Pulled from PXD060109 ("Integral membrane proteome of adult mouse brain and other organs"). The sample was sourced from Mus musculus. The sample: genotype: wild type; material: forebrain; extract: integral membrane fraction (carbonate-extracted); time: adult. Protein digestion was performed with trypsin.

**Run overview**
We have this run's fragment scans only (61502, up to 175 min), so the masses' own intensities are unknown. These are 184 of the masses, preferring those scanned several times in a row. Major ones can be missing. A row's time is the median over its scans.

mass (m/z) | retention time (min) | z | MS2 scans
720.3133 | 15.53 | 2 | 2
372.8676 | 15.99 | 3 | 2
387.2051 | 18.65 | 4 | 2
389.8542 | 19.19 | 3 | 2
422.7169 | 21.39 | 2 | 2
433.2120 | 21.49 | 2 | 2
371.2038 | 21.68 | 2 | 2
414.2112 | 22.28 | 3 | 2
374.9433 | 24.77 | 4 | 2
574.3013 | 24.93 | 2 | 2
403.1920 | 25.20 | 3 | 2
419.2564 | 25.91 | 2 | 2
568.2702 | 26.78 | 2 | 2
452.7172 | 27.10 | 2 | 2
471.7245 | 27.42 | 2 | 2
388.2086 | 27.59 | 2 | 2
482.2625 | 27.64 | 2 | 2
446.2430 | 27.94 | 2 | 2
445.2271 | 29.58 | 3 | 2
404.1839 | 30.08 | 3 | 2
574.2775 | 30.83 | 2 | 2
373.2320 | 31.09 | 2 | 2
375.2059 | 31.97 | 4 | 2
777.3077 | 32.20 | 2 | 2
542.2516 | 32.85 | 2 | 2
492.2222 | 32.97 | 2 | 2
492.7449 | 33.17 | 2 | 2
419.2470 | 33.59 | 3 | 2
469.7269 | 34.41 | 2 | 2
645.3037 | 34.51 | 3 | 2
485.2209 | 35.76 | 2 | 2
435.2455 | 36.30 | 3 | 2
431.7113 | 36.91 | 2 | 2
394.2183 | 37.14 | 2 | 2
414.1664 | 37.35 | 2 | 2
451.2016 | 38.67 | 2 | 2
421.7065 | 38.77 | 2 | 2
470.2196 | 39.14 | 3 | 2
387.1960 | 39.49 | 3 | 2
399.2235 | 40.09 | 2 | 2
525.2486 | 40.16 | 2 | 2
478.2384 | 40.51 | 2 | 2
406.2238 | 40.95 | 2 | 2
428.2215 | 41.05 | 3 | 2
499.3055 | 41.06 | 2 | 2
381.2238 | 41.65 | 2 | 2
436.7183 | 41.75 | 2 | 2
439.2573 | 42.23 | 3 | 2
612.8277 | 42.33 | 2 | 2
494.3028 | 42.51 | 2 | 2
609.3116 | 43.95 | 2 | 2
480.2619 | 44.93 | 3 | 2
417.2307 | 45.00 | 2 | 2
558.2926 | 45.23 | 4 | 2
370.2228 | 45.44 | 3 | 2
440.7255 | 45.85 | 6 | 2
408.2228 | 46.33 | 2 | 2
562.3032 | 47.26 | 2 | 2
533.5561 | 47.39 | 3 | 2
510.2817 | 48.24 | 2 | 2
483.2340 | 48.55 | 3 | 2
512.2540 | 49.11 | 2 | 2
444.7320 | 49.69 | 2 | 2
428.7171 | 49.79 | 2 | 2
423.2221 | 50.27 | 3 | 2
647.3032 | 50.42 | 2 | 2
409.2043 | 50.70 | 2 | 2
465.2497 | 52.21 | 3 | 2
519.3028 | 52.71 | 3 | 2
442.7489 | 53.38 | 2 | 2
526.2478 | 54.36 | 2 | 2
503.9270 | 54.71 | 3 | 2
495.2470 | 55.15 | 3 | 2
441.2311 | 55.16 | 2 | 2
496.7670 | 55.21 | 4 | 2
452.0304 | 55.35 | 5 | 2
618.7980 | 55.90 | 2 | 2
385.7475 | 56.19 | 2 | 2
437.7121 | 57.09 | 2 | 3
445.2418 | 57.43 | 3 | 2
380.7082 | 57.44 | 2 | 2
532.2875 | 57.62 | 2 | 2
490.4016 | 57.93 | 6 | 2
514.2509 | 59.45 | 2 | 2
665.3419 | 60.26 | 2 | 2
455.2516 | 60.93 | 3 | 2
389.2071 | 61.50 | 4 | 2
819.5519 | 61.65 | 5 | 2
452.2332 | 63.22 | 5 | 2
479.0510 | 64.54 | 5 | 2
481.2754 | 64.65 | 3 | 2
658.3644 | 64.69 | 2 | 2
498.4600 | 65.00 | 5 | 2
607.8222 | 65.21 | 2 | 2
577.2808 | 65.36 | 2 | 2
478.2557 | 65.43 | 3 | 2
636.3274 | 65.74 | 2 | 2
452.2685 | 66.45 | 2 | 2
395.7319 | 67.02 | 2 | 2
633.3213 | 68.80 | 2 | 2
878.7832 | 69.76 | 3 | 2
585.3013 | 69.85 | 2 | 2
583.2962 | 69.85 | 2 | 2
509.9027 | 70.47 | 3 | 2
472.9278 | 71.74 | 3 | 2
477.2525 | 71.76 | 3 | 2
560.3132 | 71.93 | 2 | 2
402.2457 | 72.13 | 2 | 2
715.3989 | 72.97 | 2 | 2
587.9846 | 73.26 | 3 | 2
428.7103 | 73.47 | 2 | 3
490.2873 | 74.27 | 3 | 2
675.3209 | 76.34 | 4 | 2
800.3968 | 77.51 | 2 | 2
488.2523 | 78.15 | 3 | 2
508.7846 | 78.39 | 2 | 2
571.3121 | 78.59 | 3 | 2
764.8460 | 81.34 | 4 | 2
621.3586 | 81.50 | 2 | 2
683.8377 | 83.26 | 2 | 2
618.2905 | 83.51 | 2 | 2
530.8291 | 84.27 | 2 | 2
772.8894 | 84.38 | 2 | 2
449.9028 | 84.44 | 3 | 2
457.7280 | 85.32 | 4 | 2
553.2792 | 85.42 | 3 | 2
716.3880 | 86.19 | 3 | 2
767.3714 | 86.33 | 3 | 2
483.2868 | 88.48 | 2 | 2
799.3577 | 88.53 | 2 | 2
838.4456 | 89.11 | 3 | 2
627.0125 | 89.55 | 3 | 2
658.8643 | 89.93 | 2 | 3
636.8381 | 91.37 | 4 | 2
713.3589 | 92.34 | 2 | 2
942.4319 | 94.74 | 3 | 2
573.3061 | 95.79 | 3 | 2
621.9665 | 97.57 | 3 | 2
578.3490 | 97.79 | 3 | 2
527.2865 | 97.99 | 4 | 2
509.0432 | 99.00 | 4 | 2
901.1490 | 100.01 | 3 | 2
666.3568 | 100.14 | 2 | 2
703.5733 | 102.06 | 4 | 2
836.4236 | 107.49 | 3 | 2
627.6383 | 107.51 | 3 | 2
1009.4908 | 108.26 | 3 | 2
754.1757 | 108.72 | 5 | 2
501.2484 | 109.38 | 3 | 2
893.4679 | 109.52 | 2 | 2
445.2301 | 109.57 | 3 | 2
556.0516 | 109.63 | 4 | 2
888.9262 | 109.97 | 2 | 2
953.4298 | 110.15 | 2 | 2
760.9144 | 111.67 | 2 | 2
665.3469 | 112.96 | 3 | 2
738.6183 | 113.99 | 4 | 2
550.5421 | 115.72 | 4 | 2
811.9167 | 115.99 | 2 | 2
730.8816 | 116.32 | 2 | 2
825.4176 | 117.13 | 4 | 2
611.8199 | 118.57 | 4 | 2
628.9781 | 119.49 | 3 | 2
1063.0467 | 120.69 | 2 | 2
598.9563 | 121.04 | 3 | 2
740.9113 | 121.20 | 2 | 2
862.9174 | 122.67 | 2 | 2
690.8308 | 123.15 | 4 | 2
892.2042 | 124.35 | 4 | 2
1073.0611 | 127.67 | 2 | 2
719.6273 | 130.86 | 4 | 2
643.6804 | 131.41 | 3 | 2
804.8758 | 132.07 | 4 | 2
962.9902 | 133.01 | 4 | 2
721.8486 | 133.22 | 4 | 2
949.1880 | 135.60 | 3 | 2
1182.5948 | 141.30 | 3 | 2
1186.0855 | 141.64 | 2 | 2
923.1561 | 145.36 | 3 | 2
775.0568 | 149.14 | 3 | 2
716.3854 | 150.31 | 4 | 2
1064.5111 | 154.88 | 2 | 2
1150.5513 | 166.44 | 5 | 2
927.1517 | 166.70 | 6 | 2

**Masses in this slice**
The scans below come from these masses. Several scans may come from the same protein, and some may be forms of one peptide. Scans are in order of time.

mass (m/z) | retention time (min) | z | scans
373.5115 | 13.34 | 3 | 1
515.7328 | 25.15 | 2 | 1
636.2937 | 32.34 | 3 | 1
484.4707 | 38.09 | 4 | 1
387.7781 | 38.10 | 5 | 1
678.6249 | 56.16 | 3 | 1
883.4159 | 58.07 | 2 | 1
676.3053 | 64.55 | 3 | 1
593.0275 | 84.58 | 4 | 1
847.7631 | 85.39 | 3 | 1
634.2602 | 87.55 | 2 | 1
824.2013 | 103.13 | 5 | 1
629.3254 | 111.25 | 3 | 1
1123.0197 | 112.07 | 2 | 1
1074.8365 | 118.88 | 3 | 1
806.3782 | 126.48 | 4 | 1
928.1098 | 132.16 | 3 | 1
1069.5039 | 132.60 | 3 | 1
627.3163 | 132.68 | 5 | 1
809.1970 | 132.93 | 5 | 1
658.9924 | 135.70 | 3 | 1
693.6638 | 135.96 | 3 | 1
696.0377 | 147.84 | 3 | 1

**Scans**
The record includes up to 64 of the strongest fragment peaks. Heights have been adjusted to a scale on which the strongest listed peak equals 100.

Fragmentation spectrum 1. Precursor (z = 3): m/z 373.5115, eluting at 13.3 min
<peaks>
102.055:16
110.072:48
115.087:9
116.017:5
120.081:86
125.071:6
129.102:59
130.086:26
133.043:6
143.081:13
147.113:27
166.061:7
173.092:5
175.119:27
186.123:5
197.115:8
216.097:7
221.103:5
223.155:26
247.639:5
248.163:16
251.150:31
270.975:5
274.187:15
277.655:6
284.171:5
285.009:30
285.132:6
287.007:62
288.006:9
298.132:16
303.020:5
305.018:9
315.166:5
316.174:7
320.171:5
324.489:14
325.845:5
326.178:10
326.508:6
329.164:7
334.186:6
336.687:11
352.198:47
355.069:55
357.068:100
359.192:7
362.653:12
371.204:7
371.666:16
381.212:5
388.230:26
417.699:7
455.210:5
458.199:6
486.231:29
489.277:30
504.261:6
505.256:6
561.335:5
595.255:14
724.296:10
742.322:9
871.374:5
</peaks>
Proposed peptide: FHRDADETK (firm, 99%)
Ion assignments:
mz,ion
147.11,y1
248.16,y2
417.70,y7++
486.23,y8++
324.49,y8+++
285.13,b2
742.32,b6
371.67,b6++
871.37,b7
129.10,y1-H2O
130.09,y1-NH3
359.19,y3-H2O
458.20,int(RDAD)
102.06,Imm-E
110.07,Imm-H
120.08,Imm-F

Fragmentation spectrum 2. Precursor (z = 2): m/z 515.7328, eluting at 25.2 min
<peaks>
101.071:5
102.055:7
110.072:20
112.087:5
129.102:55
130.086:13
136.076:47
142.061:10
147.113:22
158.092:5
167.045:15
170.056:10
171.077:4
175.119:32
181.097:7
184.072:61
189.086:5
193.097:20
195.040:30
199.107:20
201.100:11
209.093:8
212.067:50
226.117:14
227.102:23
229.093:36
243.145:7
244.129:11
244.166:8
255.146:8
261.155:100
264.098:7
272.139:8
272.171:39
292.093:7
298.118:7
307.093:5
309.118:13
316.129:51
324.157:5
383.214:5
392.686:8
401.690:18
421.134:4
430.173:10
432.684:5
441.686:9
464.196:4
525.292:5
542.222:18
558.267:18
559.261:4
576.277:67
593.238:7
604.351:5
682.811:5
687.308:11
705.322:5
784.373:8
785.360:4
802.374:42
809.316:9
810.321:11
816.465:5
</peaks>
Proposed peptide: unknown

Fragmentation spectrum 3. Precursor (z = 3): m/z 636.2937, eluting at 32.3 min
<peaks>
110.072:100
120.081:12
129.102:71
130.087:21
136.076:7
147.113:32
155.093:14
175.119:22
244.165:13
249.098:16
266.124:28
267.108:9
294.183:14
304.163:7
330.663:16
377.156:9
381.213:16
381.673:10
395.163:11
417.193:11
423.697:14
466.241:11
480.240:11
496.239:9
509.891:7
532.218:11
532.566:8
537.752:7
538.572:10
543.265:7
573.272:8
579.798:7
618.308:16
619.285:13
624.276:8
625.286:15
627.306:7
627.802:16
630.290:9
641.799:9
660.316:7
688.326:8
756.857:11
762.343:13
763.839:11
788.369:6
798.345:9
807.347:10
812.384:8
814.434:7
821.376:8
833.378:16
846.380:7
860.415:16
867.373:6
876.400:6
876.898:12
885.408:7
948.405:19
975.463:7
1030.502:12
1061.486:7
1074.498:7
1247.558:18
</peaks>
Proposed peptide: HQEHKGEIDAHEDSFK (firm, 99%)
Ion assignments:
mz,ion
147.11,y1
294.18,y2
381.21,y3
496.24,y4
625.29,y5
762.34,y6
381.67,y6++
833.38,y7
417.19,y7++
948.41,y8
1061.49,y9
1247.56,y11
624.28,y11++
688.33,y12++
756.86,y13++
821.38,y14++
885.41,y15++
266.12,b2
395.16,b3
532.22,b4
660.32,b5
330.66,b5++
846.38,b7
423.70,b7++
480.24,b8++
1074.50,b9
537.75,b9++
573.27,b10++
641.80,b11++
763.84,b13++
807.35,b14++
129.10,y1-H2O
130.09,y1-NH3
812.38,y14-H2O++
876.40,y15-H2O++
876.90,y15-NH3++
249.10,b2-NH3
377.16,b3-H2O
798.35,b14-H2O++
630.29,parent-H2O+++
267.11,int(EH)
110.07,Imm-H
120.08,Imm-F

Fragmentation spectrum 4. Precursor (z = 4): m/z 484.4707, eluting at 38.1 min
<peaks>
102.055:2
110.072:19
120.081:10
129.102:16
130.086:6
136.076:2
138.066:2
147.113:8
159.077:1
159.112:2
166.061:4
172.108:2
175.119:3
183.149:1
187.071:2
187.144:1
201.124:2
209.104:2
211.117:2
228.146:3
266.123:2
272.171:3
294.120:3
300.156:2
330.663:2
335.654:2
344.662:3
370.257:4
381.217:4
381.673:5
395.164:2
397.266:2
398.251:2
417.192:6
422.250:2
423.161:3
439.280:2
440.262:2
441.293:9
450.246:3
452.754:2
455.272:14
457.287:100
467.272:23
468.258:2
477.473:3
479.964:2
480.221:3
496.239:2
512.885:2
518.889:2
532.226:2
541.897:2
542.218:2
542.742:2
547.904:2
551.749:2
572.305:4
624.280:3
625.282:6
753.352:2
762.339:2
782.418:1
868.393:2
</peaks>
Relative to scan 3, the neutral mass is about 27.99 Da heavier. Recurring here: scan 3's y1, y3, y4, y5, y6, y6++, y7++ and y11++. Shifted by that mass, divided by the ion's charge: that scan's b2 to 294.12, b3 to 423.16, b5++ to 344.66, b9++ to 551.75.
Proposed peptide: [Formyl]-HQEHKGEIDAHEDSFK (fair, 65%); HQEHK[Formyl]GEIDAHEDSFK (speculative, 20%)
Positional isomers that this scan does not fully resolve.
Ion assignments, taking the likeliest candidate:
mz,ion
147.11,y1
381.22,y3
496.24,y4
625.28,y5
762.34,y6
381.67,y6++
417.19,y7++
624.28,y11++
166.06,b1
294.12,b2
423.16,b3
344.66,b5++
551.75,b9++
518.89,b13+++
547.90,b14+++
129.10,y1-H2O
130.09,y1-NH3
335.65,b5-H2O++
542.74,b9-H2O++
138.07,a1
266.12,a2
395.16,a3
479.96,parent-H2O++++
300.16,int(GEI)
102.06,Imm-E
110.07,Imm-H
120.08,Imm-F

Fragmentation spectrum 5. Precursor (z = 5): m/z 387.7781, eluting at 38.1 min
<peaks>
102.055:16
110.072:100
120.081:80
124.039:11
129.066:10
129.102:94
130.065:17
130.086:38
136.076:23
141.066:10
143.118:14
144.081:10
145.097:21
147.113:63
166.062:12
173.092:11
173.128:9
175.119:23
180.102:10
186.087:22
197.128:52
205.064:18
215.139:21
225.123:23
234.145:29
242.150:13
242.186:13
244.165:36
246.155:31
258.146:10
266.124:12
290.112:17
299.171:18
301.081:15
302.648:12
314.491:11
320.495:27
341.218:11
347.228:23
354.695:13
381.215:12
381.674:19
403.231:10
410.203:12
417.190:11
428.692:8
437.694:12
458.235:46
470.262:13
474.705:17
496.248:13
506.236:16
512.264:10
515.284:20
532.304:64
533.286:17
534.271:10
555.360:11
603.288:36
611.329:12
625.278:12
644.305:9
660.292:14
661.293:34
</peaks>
Proposed peptide: [Formyl]-HQEHKGEIDAHEDSFK (tentative, 50%); HQEHK[Formyl]GEIDAHEDSFK (speculative, 15%)
Positional isomers that this scan does not fully resolve.
Ion assignments, taking the likeliest candidate:
mz,ion
147.11,y1
381.22,y3
496.25,y4
625.28,y5
381.67,y6++
417.19,y7++
474.71,y8++
166.06,b1
437.69,b7++
129.10,y1-H2O
130.09,y1-NH3
428.69,b7-H2O++
266.12,a2
102.06,Imm-E
110.07,Imm-H
120.08,Imm-F

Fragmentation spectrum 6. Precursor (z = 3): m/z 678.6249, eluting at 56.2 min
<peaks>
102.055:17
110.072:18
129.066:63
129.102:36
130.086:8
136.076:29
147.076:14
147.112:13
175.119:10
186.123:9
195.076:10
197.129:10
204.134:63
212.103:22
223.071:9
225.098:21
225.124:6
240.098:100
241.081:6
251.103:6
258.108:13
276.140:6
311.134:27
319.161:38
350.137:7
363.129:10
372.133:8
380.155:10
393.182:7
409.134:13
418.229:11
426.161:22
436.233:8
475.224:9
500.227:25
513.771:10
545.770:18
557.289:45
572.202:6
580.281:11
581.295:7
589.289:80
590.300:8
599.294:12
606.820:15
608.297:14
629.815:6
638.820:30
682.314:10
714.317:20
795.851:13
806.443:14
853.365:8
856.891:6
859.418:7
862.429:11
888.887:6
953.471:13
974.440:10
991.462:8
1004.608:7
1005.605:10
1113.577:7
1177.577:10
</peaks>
Proposed peptide: EQADYC[Trioxidation]VSHM[Oxidation]KPYVDGK (good, 90%)
Ion assignments:
mz,ion
147.11,y1
204.13,y2
319.16,y3
418.23,y4
581.30,y5
806.44,y7
953.47,y8
545.77,y9++
1177.58,y10
589.29,y10++
638.82,y11++
714.32,y12++
795.85,y13++
853.37,y14++
888.89,y15++
258.11,b2
129.10,y1-H2O
130.09,y1-NH3
186.12,y2-H2O
513.77,y9-CH4SO++
557.29,y10-CH4SO++
580.28,y10-H2O++
606.82,y11-CH4SO++
629.82,y11-H2O++
682.31,y12-CH4SO++
240.10,b2-H2O
241.08,b2-NH3
311.13,b3-H2O
426.16,b4-H2O
102.06,a1
225.10,int(SH)
276.14,int(M[Oxidation]K)
350.14,int(ADY)
372.13,int(SHM[Oxidation])
500.23,int(SHM[Oxidation]K)
110.07,Imm-H
136.08,Imm-Y

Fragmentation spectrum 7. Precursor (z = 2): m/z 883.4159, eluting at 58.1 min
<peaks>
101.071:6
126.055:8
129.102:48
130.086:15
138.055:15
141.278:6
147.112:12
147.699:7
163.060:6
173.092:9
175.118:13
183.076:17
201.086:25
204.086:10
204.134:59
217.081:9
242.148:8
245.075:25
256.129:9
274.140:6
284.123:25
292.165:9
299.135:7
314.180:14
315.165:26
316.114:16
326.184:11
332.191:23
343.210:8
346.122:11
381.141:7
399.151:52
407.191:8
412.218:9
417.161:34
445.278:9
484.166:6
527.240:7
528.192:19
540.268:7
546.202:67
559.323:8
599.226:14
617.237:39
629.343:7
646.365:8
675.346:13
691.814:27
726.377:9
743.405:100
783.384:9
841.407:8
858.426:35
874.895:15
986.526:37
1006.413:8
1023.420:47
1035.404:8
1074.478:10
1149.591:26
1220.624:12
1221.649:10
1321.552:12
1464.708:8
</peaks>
Proposed peptide: [Formyl]-TATDEAYKDPSNLQGK (good, 90%)
Ion assignments:
mz,ion
147.11,y1
204.13,y2
332.19,y3
445.28,y4
559.32,y5
743.41,y7
858.43,y8
986.53,y9
1149.59,y10
1220.62,y11
675.35,y12++
1464.71,y13
783.38,y14++
201.09,b2
417.16,b4
546.20,b5
617.24,b6
1023.42,b9
1321.55,b12
129.10,y1-H2O
130.09,y1-NH3
314.18,y3-H2O
315.17,y3-NH3
726.38,y7-NH3
841.41,y8-NH3
183.08,b2-H2O
284.12,b3-H2O
399.15,b4-H2O
528.19,b5-H2O
599.23,b6-H2O
1006.41,b9-NH3
173.09,a2
274.14,a3
874.90,parent-NH3++
217.08,int(TD)
242.15,int(LQ)
245.08,int(DE)
292.17,int(YK)
299.14,int(PSN)
316.11,int(DEA)
346.12,int(TDE)
407.19,int(YKD)
412.22,int(PSNL)
101.07,Imm-Q

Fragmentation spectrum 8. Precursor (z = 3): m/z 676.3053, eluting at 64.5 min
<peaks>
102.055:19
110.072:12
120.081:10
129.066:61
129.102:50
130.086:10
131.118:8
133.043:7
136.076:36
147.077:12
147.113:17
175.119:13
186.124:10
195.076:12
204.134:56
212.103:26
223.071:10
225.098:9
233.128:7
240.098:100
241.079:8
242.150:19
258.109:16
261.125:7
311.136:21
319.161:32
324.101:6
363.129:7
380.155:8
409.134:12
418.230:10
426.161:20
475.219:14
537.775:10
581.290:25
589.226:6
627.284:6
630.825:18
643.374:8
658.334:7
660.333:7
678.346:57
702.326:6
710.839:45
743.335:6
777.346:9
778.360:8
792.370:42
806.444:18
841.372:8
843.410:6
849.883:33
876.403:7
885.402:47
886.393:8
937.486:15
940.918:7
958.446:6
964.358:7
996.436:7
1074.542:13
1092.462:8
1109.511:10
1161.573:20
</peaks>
Compared with scan 6, the neutral mass is about 6.96 Da lighter. Shared peaks include scan 6's b2, y1, y2, y3, y4, y5 and y7. Moved by the same mass, divided by the ion's charge: scan 6's y12++ to 710.84, y13++ to 792.37, y14++ to 849.88, y15++ to 885.40.
Proposed peptide: EQADYC[Carbamidomethyl]VSHMKPYVDGK (firm, 99%)
Ion assignments:
mz,ion
147.11,y1
204.13,y2
319.16,y3
418.23,y4
581.29,y5
678.35,y6
806.44,y7
937.49,y8
1074.54,y9
537.78,y9++
1161.57,y10
630.83,y11++
710.84,y12++
792.37,y13++
849.88,y14++
885.40,y15++
258.11,b2
129.10,y1-H2O
130.09,y1-NH3
186.12,y2-H2O
660.33,y6-H2O
702.33,y12-NH3++
841.37,y14-NH3++
876.40,y15-H2O++
240.10,b2-H2O
241.08,b2-NH3
311.14,b3-H2O
426.16,b4-H2O
589.23,b5-H2O
102.06,a1
225.10,int(SH)
233.13,int(PY-CO)
261.13,int(PY)
324.10,int(YC[Carbamidomethyl])
475.22,int(PYVD)
110.07,Imm-H
133.04,Imm-C(cam)
136.08,Imm-Y

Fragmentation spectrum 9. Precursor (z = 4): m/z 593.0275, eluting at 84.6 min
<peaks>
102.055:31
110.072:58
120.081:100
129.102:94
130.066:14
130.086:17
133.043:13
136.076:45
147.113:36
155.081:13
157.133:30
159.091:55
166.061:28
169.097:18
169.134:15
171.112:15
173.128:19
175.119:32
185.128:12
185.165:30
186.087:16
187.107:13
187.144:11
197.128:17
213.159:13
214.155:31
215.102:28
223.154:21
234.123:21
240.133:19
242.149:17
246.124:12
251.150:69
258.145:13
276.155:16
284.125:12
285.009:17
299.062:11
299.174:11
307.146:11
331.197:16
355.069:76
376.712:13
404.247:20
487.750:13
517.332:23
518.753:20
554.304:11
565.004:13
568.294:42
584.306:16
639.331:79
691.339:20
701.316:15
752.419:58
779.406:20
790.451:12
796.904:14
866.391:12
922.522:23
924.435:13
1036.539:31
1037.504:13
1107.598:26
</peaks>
Proposed peptide: LHQFFRDM[Oxidation]DDEESWIKEK (good, 90%)
Ion assignments:
mz,ion
147.11,y1
276.16,y2
404.25,y3
517.33,y4
790.45,y6
251.15,b2
129.10,y1-H2O
130.09,y1-NH3
258.15,y2-H2O
130.07,y2-NH3++
223.15,a2
102.06,Imm-E
110.07,Imm-H
120.08,Imm-F
159.09,Imm-W
Likely also present: VDSANALANGLIAGGHAAR, 3+, precursor 593.32. Ions: y1 175.12, b2 215.10, y6 568.29, y7 639.33, y8 752.42, y10 922.52, y12 1107.60

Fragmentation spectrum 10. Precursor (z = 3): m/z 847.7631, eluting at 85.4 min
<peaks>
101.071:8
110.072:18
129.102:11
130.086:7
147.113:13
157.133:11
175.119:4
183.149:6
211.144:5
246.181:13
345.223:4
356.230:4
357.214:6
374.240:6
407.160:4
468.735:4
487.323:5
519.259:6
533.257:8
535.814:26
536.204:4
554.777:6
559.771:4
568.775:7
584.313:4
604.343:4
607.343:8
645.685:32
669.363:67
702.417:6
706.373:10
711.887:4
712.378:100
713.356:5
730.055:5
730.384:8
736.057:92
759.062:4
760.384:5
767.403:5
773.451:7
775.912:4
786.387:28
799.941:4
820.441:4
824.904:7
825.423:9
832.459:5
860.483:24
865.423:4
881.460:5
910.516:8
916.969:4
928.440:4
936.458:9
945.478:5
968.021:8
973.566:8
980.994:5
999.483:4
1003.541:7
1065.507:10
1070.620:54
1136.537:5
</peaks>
Proposed peptide: ALC[Trioxidation]AEADRLQQSHPLSASQIQVK (good, 85%)
Ion assignments:
mz,ion
147.11,y1
246.18,y2
374.24,y3
487.32,y4
702.42,y6
773.45,y7
860.48,y8
973.57,y9
1070.62,y10
535.81,y10++
604.34,y11++
711.89,y13++
775.91,y14++
832.46,y15++
910.52,y16++
968.02,y17++
1003.54,y18++
736.06,y20+++
786.39,y21+++
407.16,b4
536.20,b5
129.10,y1-H2O
130.09,y1-NH3
356.23,y3-H2O
357.21,y3-NH3
767.40,y14-NH3++
157.13,a2
101.07,Imm-Q
110.07,Imm-H

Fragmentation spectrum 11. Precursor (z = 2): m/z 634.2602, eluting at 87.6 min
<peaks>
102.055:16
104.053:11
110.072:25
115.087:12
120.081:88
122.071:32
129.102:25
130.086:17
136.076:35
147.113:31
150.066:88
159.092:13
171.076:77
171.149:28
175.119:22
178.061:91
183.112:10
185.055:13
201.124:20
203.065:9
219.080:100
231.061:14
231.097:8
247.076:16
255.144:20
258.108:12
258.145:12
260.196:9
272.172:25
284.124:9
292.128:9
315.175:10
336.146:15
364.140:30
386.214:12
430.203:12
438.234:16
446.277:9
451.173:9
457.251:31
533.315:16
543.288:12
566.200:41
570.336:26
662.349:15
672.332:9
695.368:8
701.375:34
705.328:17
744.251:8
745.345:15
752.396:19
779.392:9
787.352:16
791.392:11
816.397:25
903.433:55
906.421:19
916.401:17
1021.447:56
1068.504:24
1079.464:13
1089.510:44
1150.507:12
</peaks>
Proposed peptide: DMDDEESWIK (firm, 99%)
Ion assignments:
mz,ion
147.11,y1
260.20,y2
446.28,y3
662.35,y5
791.39,y6
906.42,y7
1021.45,y8
247.08,b2
129.10,y1-H2O
130.09,y1-NH3
219.08,a2
102.06,Imm-E
104.05,Imm-M
159.09,Imm-W

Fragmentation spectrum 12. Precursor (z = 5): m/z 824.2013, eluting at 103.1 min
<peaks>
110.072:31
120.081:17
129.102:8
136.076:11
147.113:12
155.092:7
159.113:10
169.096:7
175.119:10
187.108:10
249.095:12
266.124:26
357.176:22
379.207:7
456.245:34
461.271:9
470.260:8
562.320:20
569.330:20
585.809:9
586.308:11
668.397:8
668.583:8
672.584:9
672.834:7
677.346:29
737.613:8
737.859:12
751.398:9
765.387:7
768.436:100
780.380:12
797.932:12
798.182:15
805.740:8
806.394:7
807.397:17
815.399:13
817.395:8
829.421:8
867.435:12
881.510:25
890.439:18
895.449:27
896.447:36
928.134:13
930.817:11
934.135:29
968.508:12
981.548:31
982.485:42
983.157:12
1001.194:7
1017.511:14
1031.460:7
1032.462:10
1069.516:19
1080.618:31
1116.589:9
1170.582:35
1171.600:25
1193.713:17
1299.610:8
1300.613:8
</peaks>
Proposed peptide: HQLLEADISAHEDRLKDLNSQADSLM[Oxidation]TSSAFDTSQVK (good, 90%)
Ion assignments:
mz,ion
147.11,y1
461.27,y4
562.32,y5
677.35,y6
895.45,y8
982.49,y9
1069.52,y10
1170.58,y11
266.12,b2
379.21,b3
807.40,b7
672.83,b12++
1300.61,b23++
867.44,b23+++
896.45,b24+++
934.14,b25+++
983.16,b26+++
129.10,y1-H2O
806.39,y7-H2O
1299.61,y12-H2O
249.10,b2-NH3
110.07,Imm-H
120.08,Imm-F

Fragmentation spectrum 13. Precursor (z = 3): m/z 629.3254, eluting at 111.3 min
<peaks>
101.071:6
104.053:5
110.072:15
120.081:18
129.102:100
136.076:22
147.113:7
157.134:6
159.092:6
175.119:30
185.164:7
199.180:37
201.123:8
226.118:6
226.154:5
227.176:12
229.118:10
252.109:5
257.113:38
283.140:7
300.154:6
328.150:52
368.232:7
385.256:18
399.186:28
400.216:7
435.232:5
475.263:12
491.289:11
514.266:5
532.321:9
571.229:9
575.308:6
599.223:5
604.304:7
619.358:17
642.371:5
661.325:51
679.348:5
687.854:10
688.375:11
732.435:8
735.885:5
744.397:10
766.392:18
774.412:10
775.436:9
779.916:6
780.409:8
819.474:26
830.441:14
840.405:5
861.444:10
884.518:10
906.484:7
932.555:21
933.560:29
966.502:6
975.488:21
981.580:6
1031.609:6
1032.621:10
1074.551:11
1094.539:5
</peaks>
Proposed peptide: [Formyl]-DLAALGDKVNSLGETAQR (good, 85%)
Ion assignments:
mz,ion
175.12,y1
475.26,y4
604.30,y5
661.33,y6
774.41,y7
861.44,y8
975.49,y9
1074.55,y10
687.85,y13++
744.40,y14++
779.92,y15++
257.11,b2
328.15,b3
399.19,b4
679.35,y13-NH3++
735.89,y14-NH3++
1094.54,b11-H2O
229.12,a2
300.15,a3
101.07,Imm-Q

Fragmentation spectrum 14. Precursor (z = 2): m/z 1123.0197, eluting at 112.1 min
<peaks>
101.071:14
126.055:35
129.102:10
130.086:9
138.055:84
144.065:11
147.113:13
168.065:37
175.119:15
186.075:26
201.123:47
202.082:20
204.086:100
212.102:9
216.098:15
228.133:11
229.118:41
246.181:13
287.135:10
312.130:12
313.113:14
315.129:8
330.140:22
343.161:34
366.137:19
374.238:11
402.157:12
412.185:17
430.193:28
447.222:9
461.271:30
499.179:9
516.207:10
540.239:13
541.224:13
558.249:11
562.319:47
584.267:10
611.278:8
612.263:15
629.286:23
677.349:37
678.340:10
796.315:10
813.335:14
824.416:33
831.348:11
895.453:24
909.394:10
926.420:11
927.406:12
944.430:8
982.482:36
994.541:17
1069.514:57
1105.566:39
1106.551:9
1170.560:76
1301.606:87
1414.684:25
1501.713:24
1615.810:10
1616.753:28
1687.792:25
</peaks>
Against scan 12, the neutral mass is about 1871.95 Da lighter. Recurring here: that scan's y1, y4, y5, y6, y8, y9, y10 and y11.
Proposed peptide: DLNSQADSLMTSSAFDTSQVK (firm, 99%)
Ion assignments:
mz,ion
147.11,y1
246.18,y2
374.24,y3
461.27,y4
562.32,y5
677.35,y6
824.42,y7
895.45,y8
982.48,y9
1069.51,y10
1170.56,y11
1301.61,y12
1414.68,y13
1501.71,y14
1616.75,y15
1687.79,y16
229.12,b2
343.16,b3
430.19,b4
558.25,b5
629.29,b6
831.35,b8
944.43,b9
129.10,y1-H2O
130.09,y1-NH3
412.19,b4-H2O
540.24,b5-H2O
541.22,b5-NH3
611.28,b6-H2O
612.26,b6-NH3
813.34,b8-H2O
926.42,b9-H2O
927.41,b9-NH3
201.12,a2
202.08,int(NS)
216.10,int(SQ)
228.13,int(LN)
287.14,int(SQA)
312.13,int(NSQ-H2O)
315.13,int(QAD)
330.14,int(NSQ)
101.07,Imm-Q

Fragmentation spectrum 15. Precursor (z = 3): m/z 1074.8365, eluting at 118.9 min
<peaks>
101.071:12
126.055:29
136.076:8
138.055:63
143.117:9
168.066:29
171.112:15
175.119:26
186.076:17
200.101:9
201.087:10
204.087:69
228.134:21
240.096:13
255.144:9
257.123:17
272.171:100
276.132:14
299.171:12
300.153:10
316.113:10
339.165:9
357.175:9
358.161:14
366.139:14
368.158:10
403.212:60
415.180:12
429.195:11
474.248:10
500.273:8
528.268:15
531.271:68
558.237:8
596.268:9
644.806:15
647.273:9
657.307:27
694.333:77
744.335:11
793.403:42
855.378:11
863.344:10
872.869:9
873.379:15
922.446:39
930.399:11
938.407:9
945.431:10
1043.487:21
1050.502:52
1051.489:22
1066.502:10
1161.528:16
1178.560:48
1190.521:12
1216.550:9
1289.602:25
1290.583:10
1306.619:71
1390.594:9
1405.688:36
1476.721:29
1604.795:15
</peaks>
Proposed peptide: VAEDLESEGLM[Oxidation]AEEVQAVQQQEVYGAMPR (firm, 99%)
Ion assignments:
mz,ion
175.12,y1
272.17,y2
403.21,y3
474.25,y4
531.27,y5
694.33,y6
793.40,y7
922.45,y8
1050.50,y9
1178.56,y10
1306.62,y11
1405.69,y12
1476.72,y13
1604.80,y14
171.11,b2
300.15,b3
415.18,b4
528.27,b5
657.31,b6
744.34,b7
873.38,b8
930.40,b9
1043.49,b10
1190.52,b11
1390.59,b13
255.14,y2-NH3
1161.53,y10-NH3
1289.60,y11-NH3
644.81,y11-H2O++
855.38,b8-H2O
143.12,a2
500.27,a5
200.10,int(QA)
201.09,int(AE)
228.13,int(VQ)
257.12,int(QQ)
299.17,int(VQA)
316.11,int(AED)
339.17,int(EVQ-H2O)
357.18,int(EVQ)
358.16,int(EDL)
429.20,int(AEDL)
101.07,Imm-Q
136.08,Imm-Y

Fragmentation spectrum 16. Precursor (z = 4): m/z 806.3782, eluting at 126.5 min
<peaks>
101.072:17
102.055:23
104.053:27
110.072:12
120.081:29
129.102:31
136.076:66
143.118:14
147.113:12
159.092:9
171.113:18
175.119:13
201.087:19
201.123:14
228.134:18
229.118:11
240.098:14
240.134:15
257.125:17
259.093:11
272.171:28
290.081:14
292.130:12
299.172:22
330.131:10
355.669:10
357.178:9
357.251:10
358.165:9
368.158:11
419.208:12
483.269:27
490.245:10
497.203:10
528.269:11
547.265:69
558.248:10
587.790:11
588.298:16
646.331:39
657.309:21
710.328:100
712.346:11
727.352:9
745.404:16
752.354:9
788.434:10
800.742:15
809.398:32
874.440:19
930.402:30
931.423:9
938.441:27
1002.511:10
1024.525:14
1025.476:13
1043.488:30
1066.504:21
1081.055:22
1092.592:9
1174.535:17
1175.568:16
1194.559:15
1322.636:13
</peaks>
Same neutral mass as scan 15, in a different charge state, but 8 min later. A modification may sit on another residue here, which would move the fragments between the two sites. Recurring here: scan 15's b2, b5, b6, b9, b10, y1 and y2.
Proposed peptide: VAEDLESEGLMAEEVQAVQQQEVYGAM[Oxidation]PR (firm, 99%)
Ion assignments:
mz,ion
175.12,y1
272.17,y2
419.21,y3
490.25,y4
547.27,y5
710.33,y6
355.67,y6++
809.40,y7
938.44,y8
1066.50,y9
1194.56,y10
1322.64,y11
1175.57,y21++
171.11,b2
528.27,b5
657.31,b6
930.40,b9
1043.49,b10
1174.54,b11
483.27,y5-CH4SO
646.33,y6-CH4SO
745.40,y7-CH4SO
874.44,y8-CH4SO
1025.48,b10-H2O
143.12,a2
201.09,int(AE)
201.12,int(DL-CO)
228.13,int(VQ)
229.12,int(DL)
257.13,int(QQ)
259.09,int(EE)
292.13,int(YGA)
299.17,int(VQA)
330.13,int(AEE)
357.18,int(EVQ)
101.07,Imm-Q
102.06,Imm-E
104.05,Imm-M
136.08,Imm-Y

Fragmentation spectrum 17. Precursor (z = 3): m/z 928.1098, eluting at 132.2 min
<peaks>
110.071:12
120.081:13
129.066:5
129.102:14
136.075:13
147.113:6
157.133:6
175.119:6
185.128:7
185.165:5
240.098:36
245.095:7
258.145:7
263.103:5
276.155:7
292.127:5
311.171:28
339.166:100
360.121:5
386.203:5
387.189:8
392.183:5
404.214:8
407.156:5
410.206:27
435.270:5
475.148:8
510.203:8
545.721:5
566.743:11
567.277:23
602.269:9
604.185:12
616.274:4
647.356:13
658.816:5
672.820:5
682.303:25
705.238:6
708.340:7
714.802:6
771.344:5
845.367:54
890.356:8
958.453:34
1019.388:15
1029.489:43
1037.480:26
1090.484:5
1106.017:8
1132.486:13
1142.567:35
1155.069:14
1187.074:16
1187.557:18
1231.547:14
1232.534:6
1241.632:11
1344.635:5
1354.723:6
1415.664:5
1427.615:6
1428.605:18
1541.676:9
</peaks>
Proposed peptide: [Gln->pyro-Glu]-QQVAPM[Oxidation]DDETGKELVLALYDYQEK (firm, 99%)
Ion assignments:
mz,ion
147.11,y1
276.16,y2
404.21,y3
567.28,y4
682.30,y5
845.37,y6
958.45,y7
1029.49,y8
1142.57,y9
1241.63,y10
1354.72,y11
240.10,b2
339.17,b3
410.21,b4
1428.61,b13
714.80,b13++
1541.68,b14
771.34,b14++
129.10,y1-H2O
258.15,y2-H2O
386.20,y3-H2O
387.19,y3-NH3
311.17,a3
157.13,int(LA-CO)
185.13,int(LA)
245.10,int(PM[Oxidation])
292.13,int(YQ)
360.12,int(PM[Oxidation]D)
392.18,int(LYD)
407.16,int(DYQ)
475.15,int(PM[Oxidation]DD)
705.24,int(PM[Oxidation]DDET)
136.08,Imm-Y

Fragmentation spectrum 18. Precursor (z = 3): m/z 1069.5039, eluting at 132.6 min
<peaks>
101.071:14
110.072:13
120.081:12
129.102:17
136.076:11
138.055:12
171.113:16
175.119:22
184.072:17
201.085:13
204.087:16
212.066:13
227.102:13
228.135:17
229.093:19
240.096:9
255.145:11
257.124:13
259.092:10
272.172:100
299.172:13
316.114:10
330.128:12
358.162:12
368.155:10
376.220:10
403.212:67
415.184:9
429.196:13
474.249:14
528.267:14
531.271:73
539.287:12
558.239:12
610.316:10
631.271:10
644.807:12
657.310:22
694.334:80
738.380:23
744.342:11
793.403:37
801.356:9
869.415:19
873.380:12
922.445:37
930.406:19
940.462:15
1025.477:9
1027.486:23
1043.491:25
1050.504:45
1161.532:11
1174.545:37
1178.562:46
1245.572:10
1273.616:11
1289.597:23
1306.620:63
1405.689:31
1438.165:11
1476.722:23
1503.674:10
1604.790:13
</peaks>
Compared with scan 16, the neutral mass is about 15.99 Da lighter. The peaks in common include scan 16's b2, b5, b6, b9, b10, y1 and y2. Shifted by that mass: scan 16's y3 to 403.21, y4 to 474.25, y5 to 531.27, y6 to 694.33, y7 to 793.40.
Proposed peptide: VAEDLESEGLMAEEVQAVQQQEVYGAMPR (firm, 99%)
Ion assignments:
mz,ion
175.12,y1
272.17,y2
403.21,y3
474.25,y4
531.27,y5
694.33,y6
793.40,y7
922.45,y8
1050.50,y9
1178.56,y10
1306.62,y11
1405.69,y12
1476.72,y13
1604.79,y14
171.11,b2
415.18,b4
528.27,b5
657.31,b6
744.34,b7
873.38,b8
930.41,b9
1043.49,b10
1245.57,b12
255.15,y2-NH3
1161.53,y10-NH3
1289.60,y11-NH3
644.81,y11-H2O++
1025.48,b10-H2O
228.14,int(VQ)
257.12,int(QQ)
259.09,int(EE)
299.17,int(VQA)
316.11,int(AED)
330.13,int(AEE)
358.16,int(EDL)
429.20,int(AEDL)
101.07,Imm-Q
136.08,Imm-Y

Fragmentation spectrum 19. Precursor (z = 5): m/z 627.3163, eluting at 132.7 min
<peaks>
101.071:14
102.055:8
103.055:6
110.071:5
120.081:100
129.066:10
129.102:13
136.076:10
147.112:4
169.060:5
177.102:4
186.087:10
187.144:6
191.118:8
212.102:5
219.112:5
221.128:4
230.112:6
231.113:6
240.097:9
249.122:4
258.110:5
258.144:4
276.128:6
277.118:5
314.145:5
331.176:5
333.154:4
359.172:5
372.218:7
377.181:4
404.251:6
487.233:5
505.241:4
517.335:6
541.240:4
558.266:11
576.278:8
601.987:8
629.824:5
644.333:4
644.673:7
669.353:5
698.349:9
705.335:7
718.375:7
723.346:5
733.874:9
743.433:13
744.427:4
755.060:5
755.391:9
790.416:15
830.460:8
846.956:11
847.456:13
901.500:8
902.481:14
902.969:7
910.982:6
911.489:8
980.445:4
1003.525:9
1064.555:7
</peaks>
Proposed peptide: AGTFQAFEQFGQQLLAHGHYASPEIKEK (firm, 99%)
Ion assignments:
mz,ion
147.11,y1
404.25,y3
517.34,y4
743.43,y6
372.22,y6++
830.46,y7
901.50,y8
1064.56,y9
629.82,y11++
698.35,y12++
733.87,y13++
790.42,y14++
846.96,y15++
910.98,y16++
1003.53,y18++
669.35,y18+++
718.38,y19+++
129.07,b2
230.11,b3
377.18,b4
505.24,b5
576.28,b6
723.35,b7
980.45,b9
129.10,y1-H2O
258.14,y2-H2O
902.48,y16-NH3++
212.10,b3-H2O
359.17,b4-H2O
487.23,b5-H2O
558.27,b6-H2O
705.34,b7-H2O
101.07,a2
186.09,int(GQ)
191.12,int(AF-CO)
219.11,int(AF)
221.13,int(TF-CO)
231.11,int(TF-H2O)
240.10,int(EQ-H2O)
249.12,int(TF)
258.11,int(EQ)
277.12,int(FE)
314.15,int(GQQ)
333.15,int(QFG)
102.06,Imm-E
110.07,Imm-H
120.08,Imm-F
136.08,Imm-Y
847.46,y15++ isotope
911.49,y16++ isotope

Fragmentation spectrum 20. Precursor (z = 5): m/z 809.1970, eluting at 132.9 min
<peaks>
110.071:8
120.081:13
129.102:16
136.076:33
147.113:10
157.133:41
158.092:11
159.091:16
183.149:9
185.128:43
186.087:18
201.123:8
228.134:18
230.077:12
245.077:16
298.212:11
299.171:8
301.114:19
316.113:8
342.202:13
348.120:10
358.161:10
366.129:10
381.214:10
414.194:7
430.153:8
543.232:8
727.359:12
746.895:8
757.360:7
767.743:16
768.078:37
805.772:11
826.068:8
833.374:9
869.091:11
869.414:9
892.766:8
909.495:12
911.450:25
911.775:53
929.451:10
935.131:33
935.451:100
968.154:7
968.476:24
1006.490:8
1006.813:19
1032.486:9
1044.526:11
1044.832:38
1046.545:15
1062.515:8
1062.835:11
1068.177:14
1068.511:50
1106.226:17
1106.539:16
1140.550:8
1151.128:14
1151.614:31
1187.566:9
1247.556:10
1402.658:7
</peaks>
Relative to scan 3, the neutral mass is about 2135.09 Da heavier. The peaks in common include that scan's y1, y3, y7 and y11.
Proposed peptide: ALINADELANDVAGAEALLDRHQEHKGEIDAHEDSFK (good, 90%)
Ion assignments:
mz,ion
147.11,y1
381.21,y3
833.37,y7
1247.56,y11
911.45,y24+++
935.13,y25+++
968.15,y26+++
1006.49,y27+++
1068.18,y29+++
185.13,b2
298.21,b3
727.36,b7
1140.55,b11
129.10,y1-H2O
157.13,a2
228.13,int(VAG)
299.17,int(INA)
301.11,int(NAD)
316.11,int(ADE)
342.20,int(LLD)
358.16,int(DEL)
110.07,Imm-H
120.08,Imm-F
1068.51,y29+++ isotope

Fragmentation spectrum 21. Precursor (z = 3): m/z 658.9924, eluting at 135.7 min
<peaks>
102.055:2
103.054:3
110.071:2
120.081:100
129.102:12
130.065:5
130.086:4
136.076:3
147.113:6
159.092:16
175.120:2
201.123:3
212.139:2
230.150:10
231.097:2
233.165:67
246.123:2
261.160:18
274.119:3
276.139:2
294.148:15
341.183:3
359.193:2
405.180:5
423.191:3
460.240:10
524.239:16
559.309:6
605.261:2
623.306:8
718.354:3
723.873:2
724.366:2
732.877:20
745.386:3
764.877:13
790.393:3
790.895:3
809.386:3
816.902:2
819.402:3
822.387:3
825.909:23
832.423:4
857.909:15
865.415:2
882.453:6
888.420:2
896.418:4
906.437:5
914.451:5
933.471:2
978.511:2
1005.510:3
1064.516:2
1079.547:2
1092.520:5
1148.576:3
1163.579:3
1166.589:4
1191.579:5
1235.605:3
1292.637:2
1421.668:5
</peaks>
Proposed peptide: FLADFRDLTSWVTEM[Oxidation]K (firm, 99%)
Ion assignments:
mz,ion
147.11,y1
294.15,y2
423.19,y3
524.24,y4
623.31,y5
809.39,y6
896.42,y7
764.88,y12++
822.39,y13++
857.91,y14++
914.45,y15++
261.16,b2
865.42,b7
978.51,b8
1079.55,b9
1166.59,b10
129.10,y1-H2O
130.09,y1-NH3
230.15,y2-CH4SO
276.14,y2-H2O
359.19,y3-CH4SO
405.18,y3-H2O
460.24,y4-CH4SO
559.31,y5-CH4SO
745.39,y6-CH4SO
832.42,y7-CH4SO
933.47,y8-CH4SO
732.88,y12-CH4SO++
790.39,y13-CH4SO++
825.91,y14-CH4SO++
882.45,y15-CH4SO++
1148.58,b10-H2O
233.17,a2
201.12,int(VT)
231.10,int(TE)
246.12,int(SW-CO)
274.12,int(SW)
102.06,Imm-E
120.08,Imm-F
159.09,Imm-W
790.90,y13-CH4SO++ isotope

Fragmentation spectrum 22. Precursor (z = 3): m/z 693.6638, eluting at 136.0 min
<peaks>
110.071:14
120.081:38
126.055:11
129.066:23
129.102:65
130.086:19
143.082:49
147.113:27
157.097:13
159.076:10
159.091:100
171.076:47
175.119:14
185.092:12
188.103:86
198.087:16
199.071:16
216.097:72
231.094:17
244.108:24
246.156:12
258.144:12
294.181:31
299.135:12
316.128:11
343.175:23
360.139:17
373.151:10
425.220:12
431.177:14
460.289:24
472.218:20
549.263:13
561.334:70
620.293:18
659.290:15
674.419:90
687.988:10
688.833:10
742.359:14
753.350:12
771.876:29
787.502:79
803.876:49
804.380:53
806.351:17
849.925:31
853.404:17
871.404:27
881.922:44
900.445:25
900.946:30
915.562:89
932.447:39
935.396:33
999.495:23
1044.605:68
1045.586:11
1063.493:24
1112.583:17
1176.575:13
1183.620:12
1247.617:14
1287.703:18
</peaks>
Proposed peptide: NTTGVTEEALKEFSM[Oxidation]MFK (good, 90%); NTTGVTEEALKEFSMM[Oxidation]FK (speculative, 5%)
Positional isomers that this scan does not fully resolve.
Ion assignments, taking the likeliest candidate:
mz,ion
147.11,y1
294.18,y2
425.22,y3
659.29,y5
806.35,y6
935.40,y7
1063.49,y8
1176.58,y9
1247.62,y10
688.83,y11++
753.35,y12++
803.88,y13++
853.40,y14++
881.92,y15++
932.45,y16++
216.10,b2
129.10,y1-H2O
130.09,y1-NH3
742.36,y6-CH4SO
871.40,y7-CH4SO
999.50,y8-CH4SO
1112.58,y9-CH4SO
1183.62,y10-CH4SO
771.88,y13-CH4SO++
849.93,y15-CH4SO++
900.45,y16-CH4SO++
198.09,b2-H2O
199.07,b2-NH3
299.14,b3-H2O
188.10,a2
687.99,parent-NH3+++
258.14,int(TGV)
360.14,int(TEE)
431.18,int(TEEA)
120.08,Imm-F
804.38,y13++ isotope
900.95,y16-CH4SO++ isotope

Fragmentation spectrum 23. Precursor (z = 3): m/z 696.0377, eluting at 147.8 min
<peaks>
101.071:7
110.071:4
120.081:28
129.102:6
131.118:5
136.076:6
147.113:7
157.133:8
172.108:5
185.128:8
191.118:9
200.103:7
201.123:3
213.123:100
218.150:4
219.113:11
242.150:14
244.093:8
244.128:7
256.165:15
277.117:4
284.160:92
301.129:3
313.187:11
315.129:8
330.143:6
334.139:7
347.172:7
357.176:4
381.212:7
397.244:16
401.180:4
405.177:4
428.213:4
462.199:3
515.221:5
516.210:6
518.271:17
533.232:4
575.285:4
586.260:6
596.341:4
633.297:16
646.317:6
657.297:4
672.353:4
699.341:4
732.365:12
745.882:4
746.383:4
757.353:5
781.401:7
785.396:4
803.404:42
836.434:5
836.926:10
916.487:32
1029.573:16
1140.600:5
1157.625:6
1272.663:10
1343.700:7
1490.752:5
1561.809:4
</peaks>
Proposed peptide: [Formyl]-IAALQAFADQLIAVDHYAK (good, 85%)
Ion assignments:
mz,ion
147.11,y1
218.15,y2
381.21,y3
518.27,y4
633.30,y5
732.37,y6
803.40,y7
916.49,y8
1029.57,y9
1157.63,y10
1272.66,y11
1343.70,y12
672.35,y12++
1490.75,y13
745.88,y13++
1561.81,y14
781.40,y14++
213.12,b2
284.16,b3
397.24,b4
596.34,b6
129.10,y1-H2O
201.12,y2-NH3
785.40,y7-H2O
1140.60,y10-NH3
836.43,y15-H2O++
836.93,y15-NH3++
185.13,a2
256.17,a3
172.11,int(QA-CO)
191.12,int(AF-CO)
200.10,int(QA)
219.11,int(AF)
242.15,int(LQ)
244.09,int(DQ)
301.13,int(HY)
313.19,int(ALQ)
315.13,int(ADQ)
334.14,int(FAD)
347.17,int(QAF)
357.18,int(DQL)
405.18,int(AFAD)
428.21,int(ADQL)
462.20,int(FADQ)
515.22,int(VDHY)
101.07,Imm-Q
110.07,Imm-H
120.08,Imm-F
136.08,Imm-Y
746.38,y13++ isotope

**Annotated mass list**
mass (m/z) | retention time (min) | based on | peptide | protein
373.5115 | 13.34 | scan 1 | FHRDADETK | Sptan1
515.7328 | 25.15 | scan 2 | unassigned | -
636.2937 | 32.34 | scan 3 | HQEHKGEIDAHEDSFK | Sptan1
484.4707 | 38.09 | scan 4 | [Formyl]-HQEHKGEIDAHEDSFK (site uncertain) | Sptan1
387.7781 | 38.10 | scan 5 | [Formyl]-HQEHKGEIDAHEDSFK (only a guess) | Sptan1, if the peptide is right
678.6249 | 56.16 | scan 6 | EQADYC[Trioxidation]VSHM[Oxidation]KPYVDGK | Sptan1
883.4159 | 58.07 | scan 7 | [Formyl]-TATDEAYKDPSNLQGK | Sptan1
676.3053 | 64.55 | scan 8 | EQADYC[Carbamidomethyl]VSHMKPYVDGK | Sptan1
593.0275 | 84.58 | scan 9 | LHQFFRDM[Oxidation]DDEESWIKEK | Sptan1
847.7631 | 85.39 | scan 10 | ALC[Trioxidation]AEADRLQQSHPLSASQIQVK | Sptan1
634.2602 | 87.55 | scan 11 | DMDDEESWIK | Sptan1
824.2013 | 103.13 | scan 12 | HQLLEADISAHEDRLKDLNSQADSLM[Oxidation]TSSAFDTSQVK | Sptan1
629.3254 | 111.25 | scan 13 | [Formyl]-DLAALGDKVNSLGETAQR | Sptan1
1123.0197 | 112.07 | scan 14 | DLNSQADSLMTSSAFDTSQVK | Sptan1
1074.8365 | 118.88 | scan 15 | VAEDLESEGLM[Oxidation]AEEVQAVQQQEVYGAMPR | Sptan1
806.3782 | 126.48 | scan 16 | VAEDLESEGLMAEEVQAVQQQEVYGAM[Oxidation]PR | Sptan1
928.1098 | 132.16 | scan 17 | [Gln->pyro-Glu]-QQVAPM[Oxidation]DDETGKELVLALYDYQEK | Sptan1
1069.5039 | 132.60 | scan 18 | VAEDLESEGLMAEEVQAVQQQEVYGAMPR | Sptan1
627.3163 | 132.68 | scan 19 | AGTFQAFEQFGQQLLAHGHYASPEIKEK | Sptan1
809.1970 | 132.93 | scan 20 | ALINADELANDVAGAEALLDRHQEHKGEIDAHEDSFK | Sptan1
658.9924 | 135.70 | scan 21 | FLADFRDLTSWVTEM[Oxidation]K | Sptan1
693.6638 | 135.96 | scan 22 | NTTGVTEEALKEFSM[Oxidation]MFK (site uncertain) | Sptan1
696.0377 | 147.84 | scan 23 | [Formyl]-IAALQAFADQLIAVDHYAK | Sptan1

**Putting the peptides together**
- Scans 1, 3, 4, 6, 7, 8, 9, 10, 11, 12, 13, 14, 15, 16, 17, 18, 19, 20, 21, 22 and 23: 17 peptides of Spectrin alpha chain, non-erythrocytic 1 (Sptan1, P16546). These scans cover residues 313-335, 366-418, 595-610, 958-981, 1153-1181, 1238-1246, 1281-1298, 1392-1419, 1501-1519, 1700-1736, 1766-1783, 2316-2333 and 2436-2452 of its 2472 residues. Scan 5 may belong here too.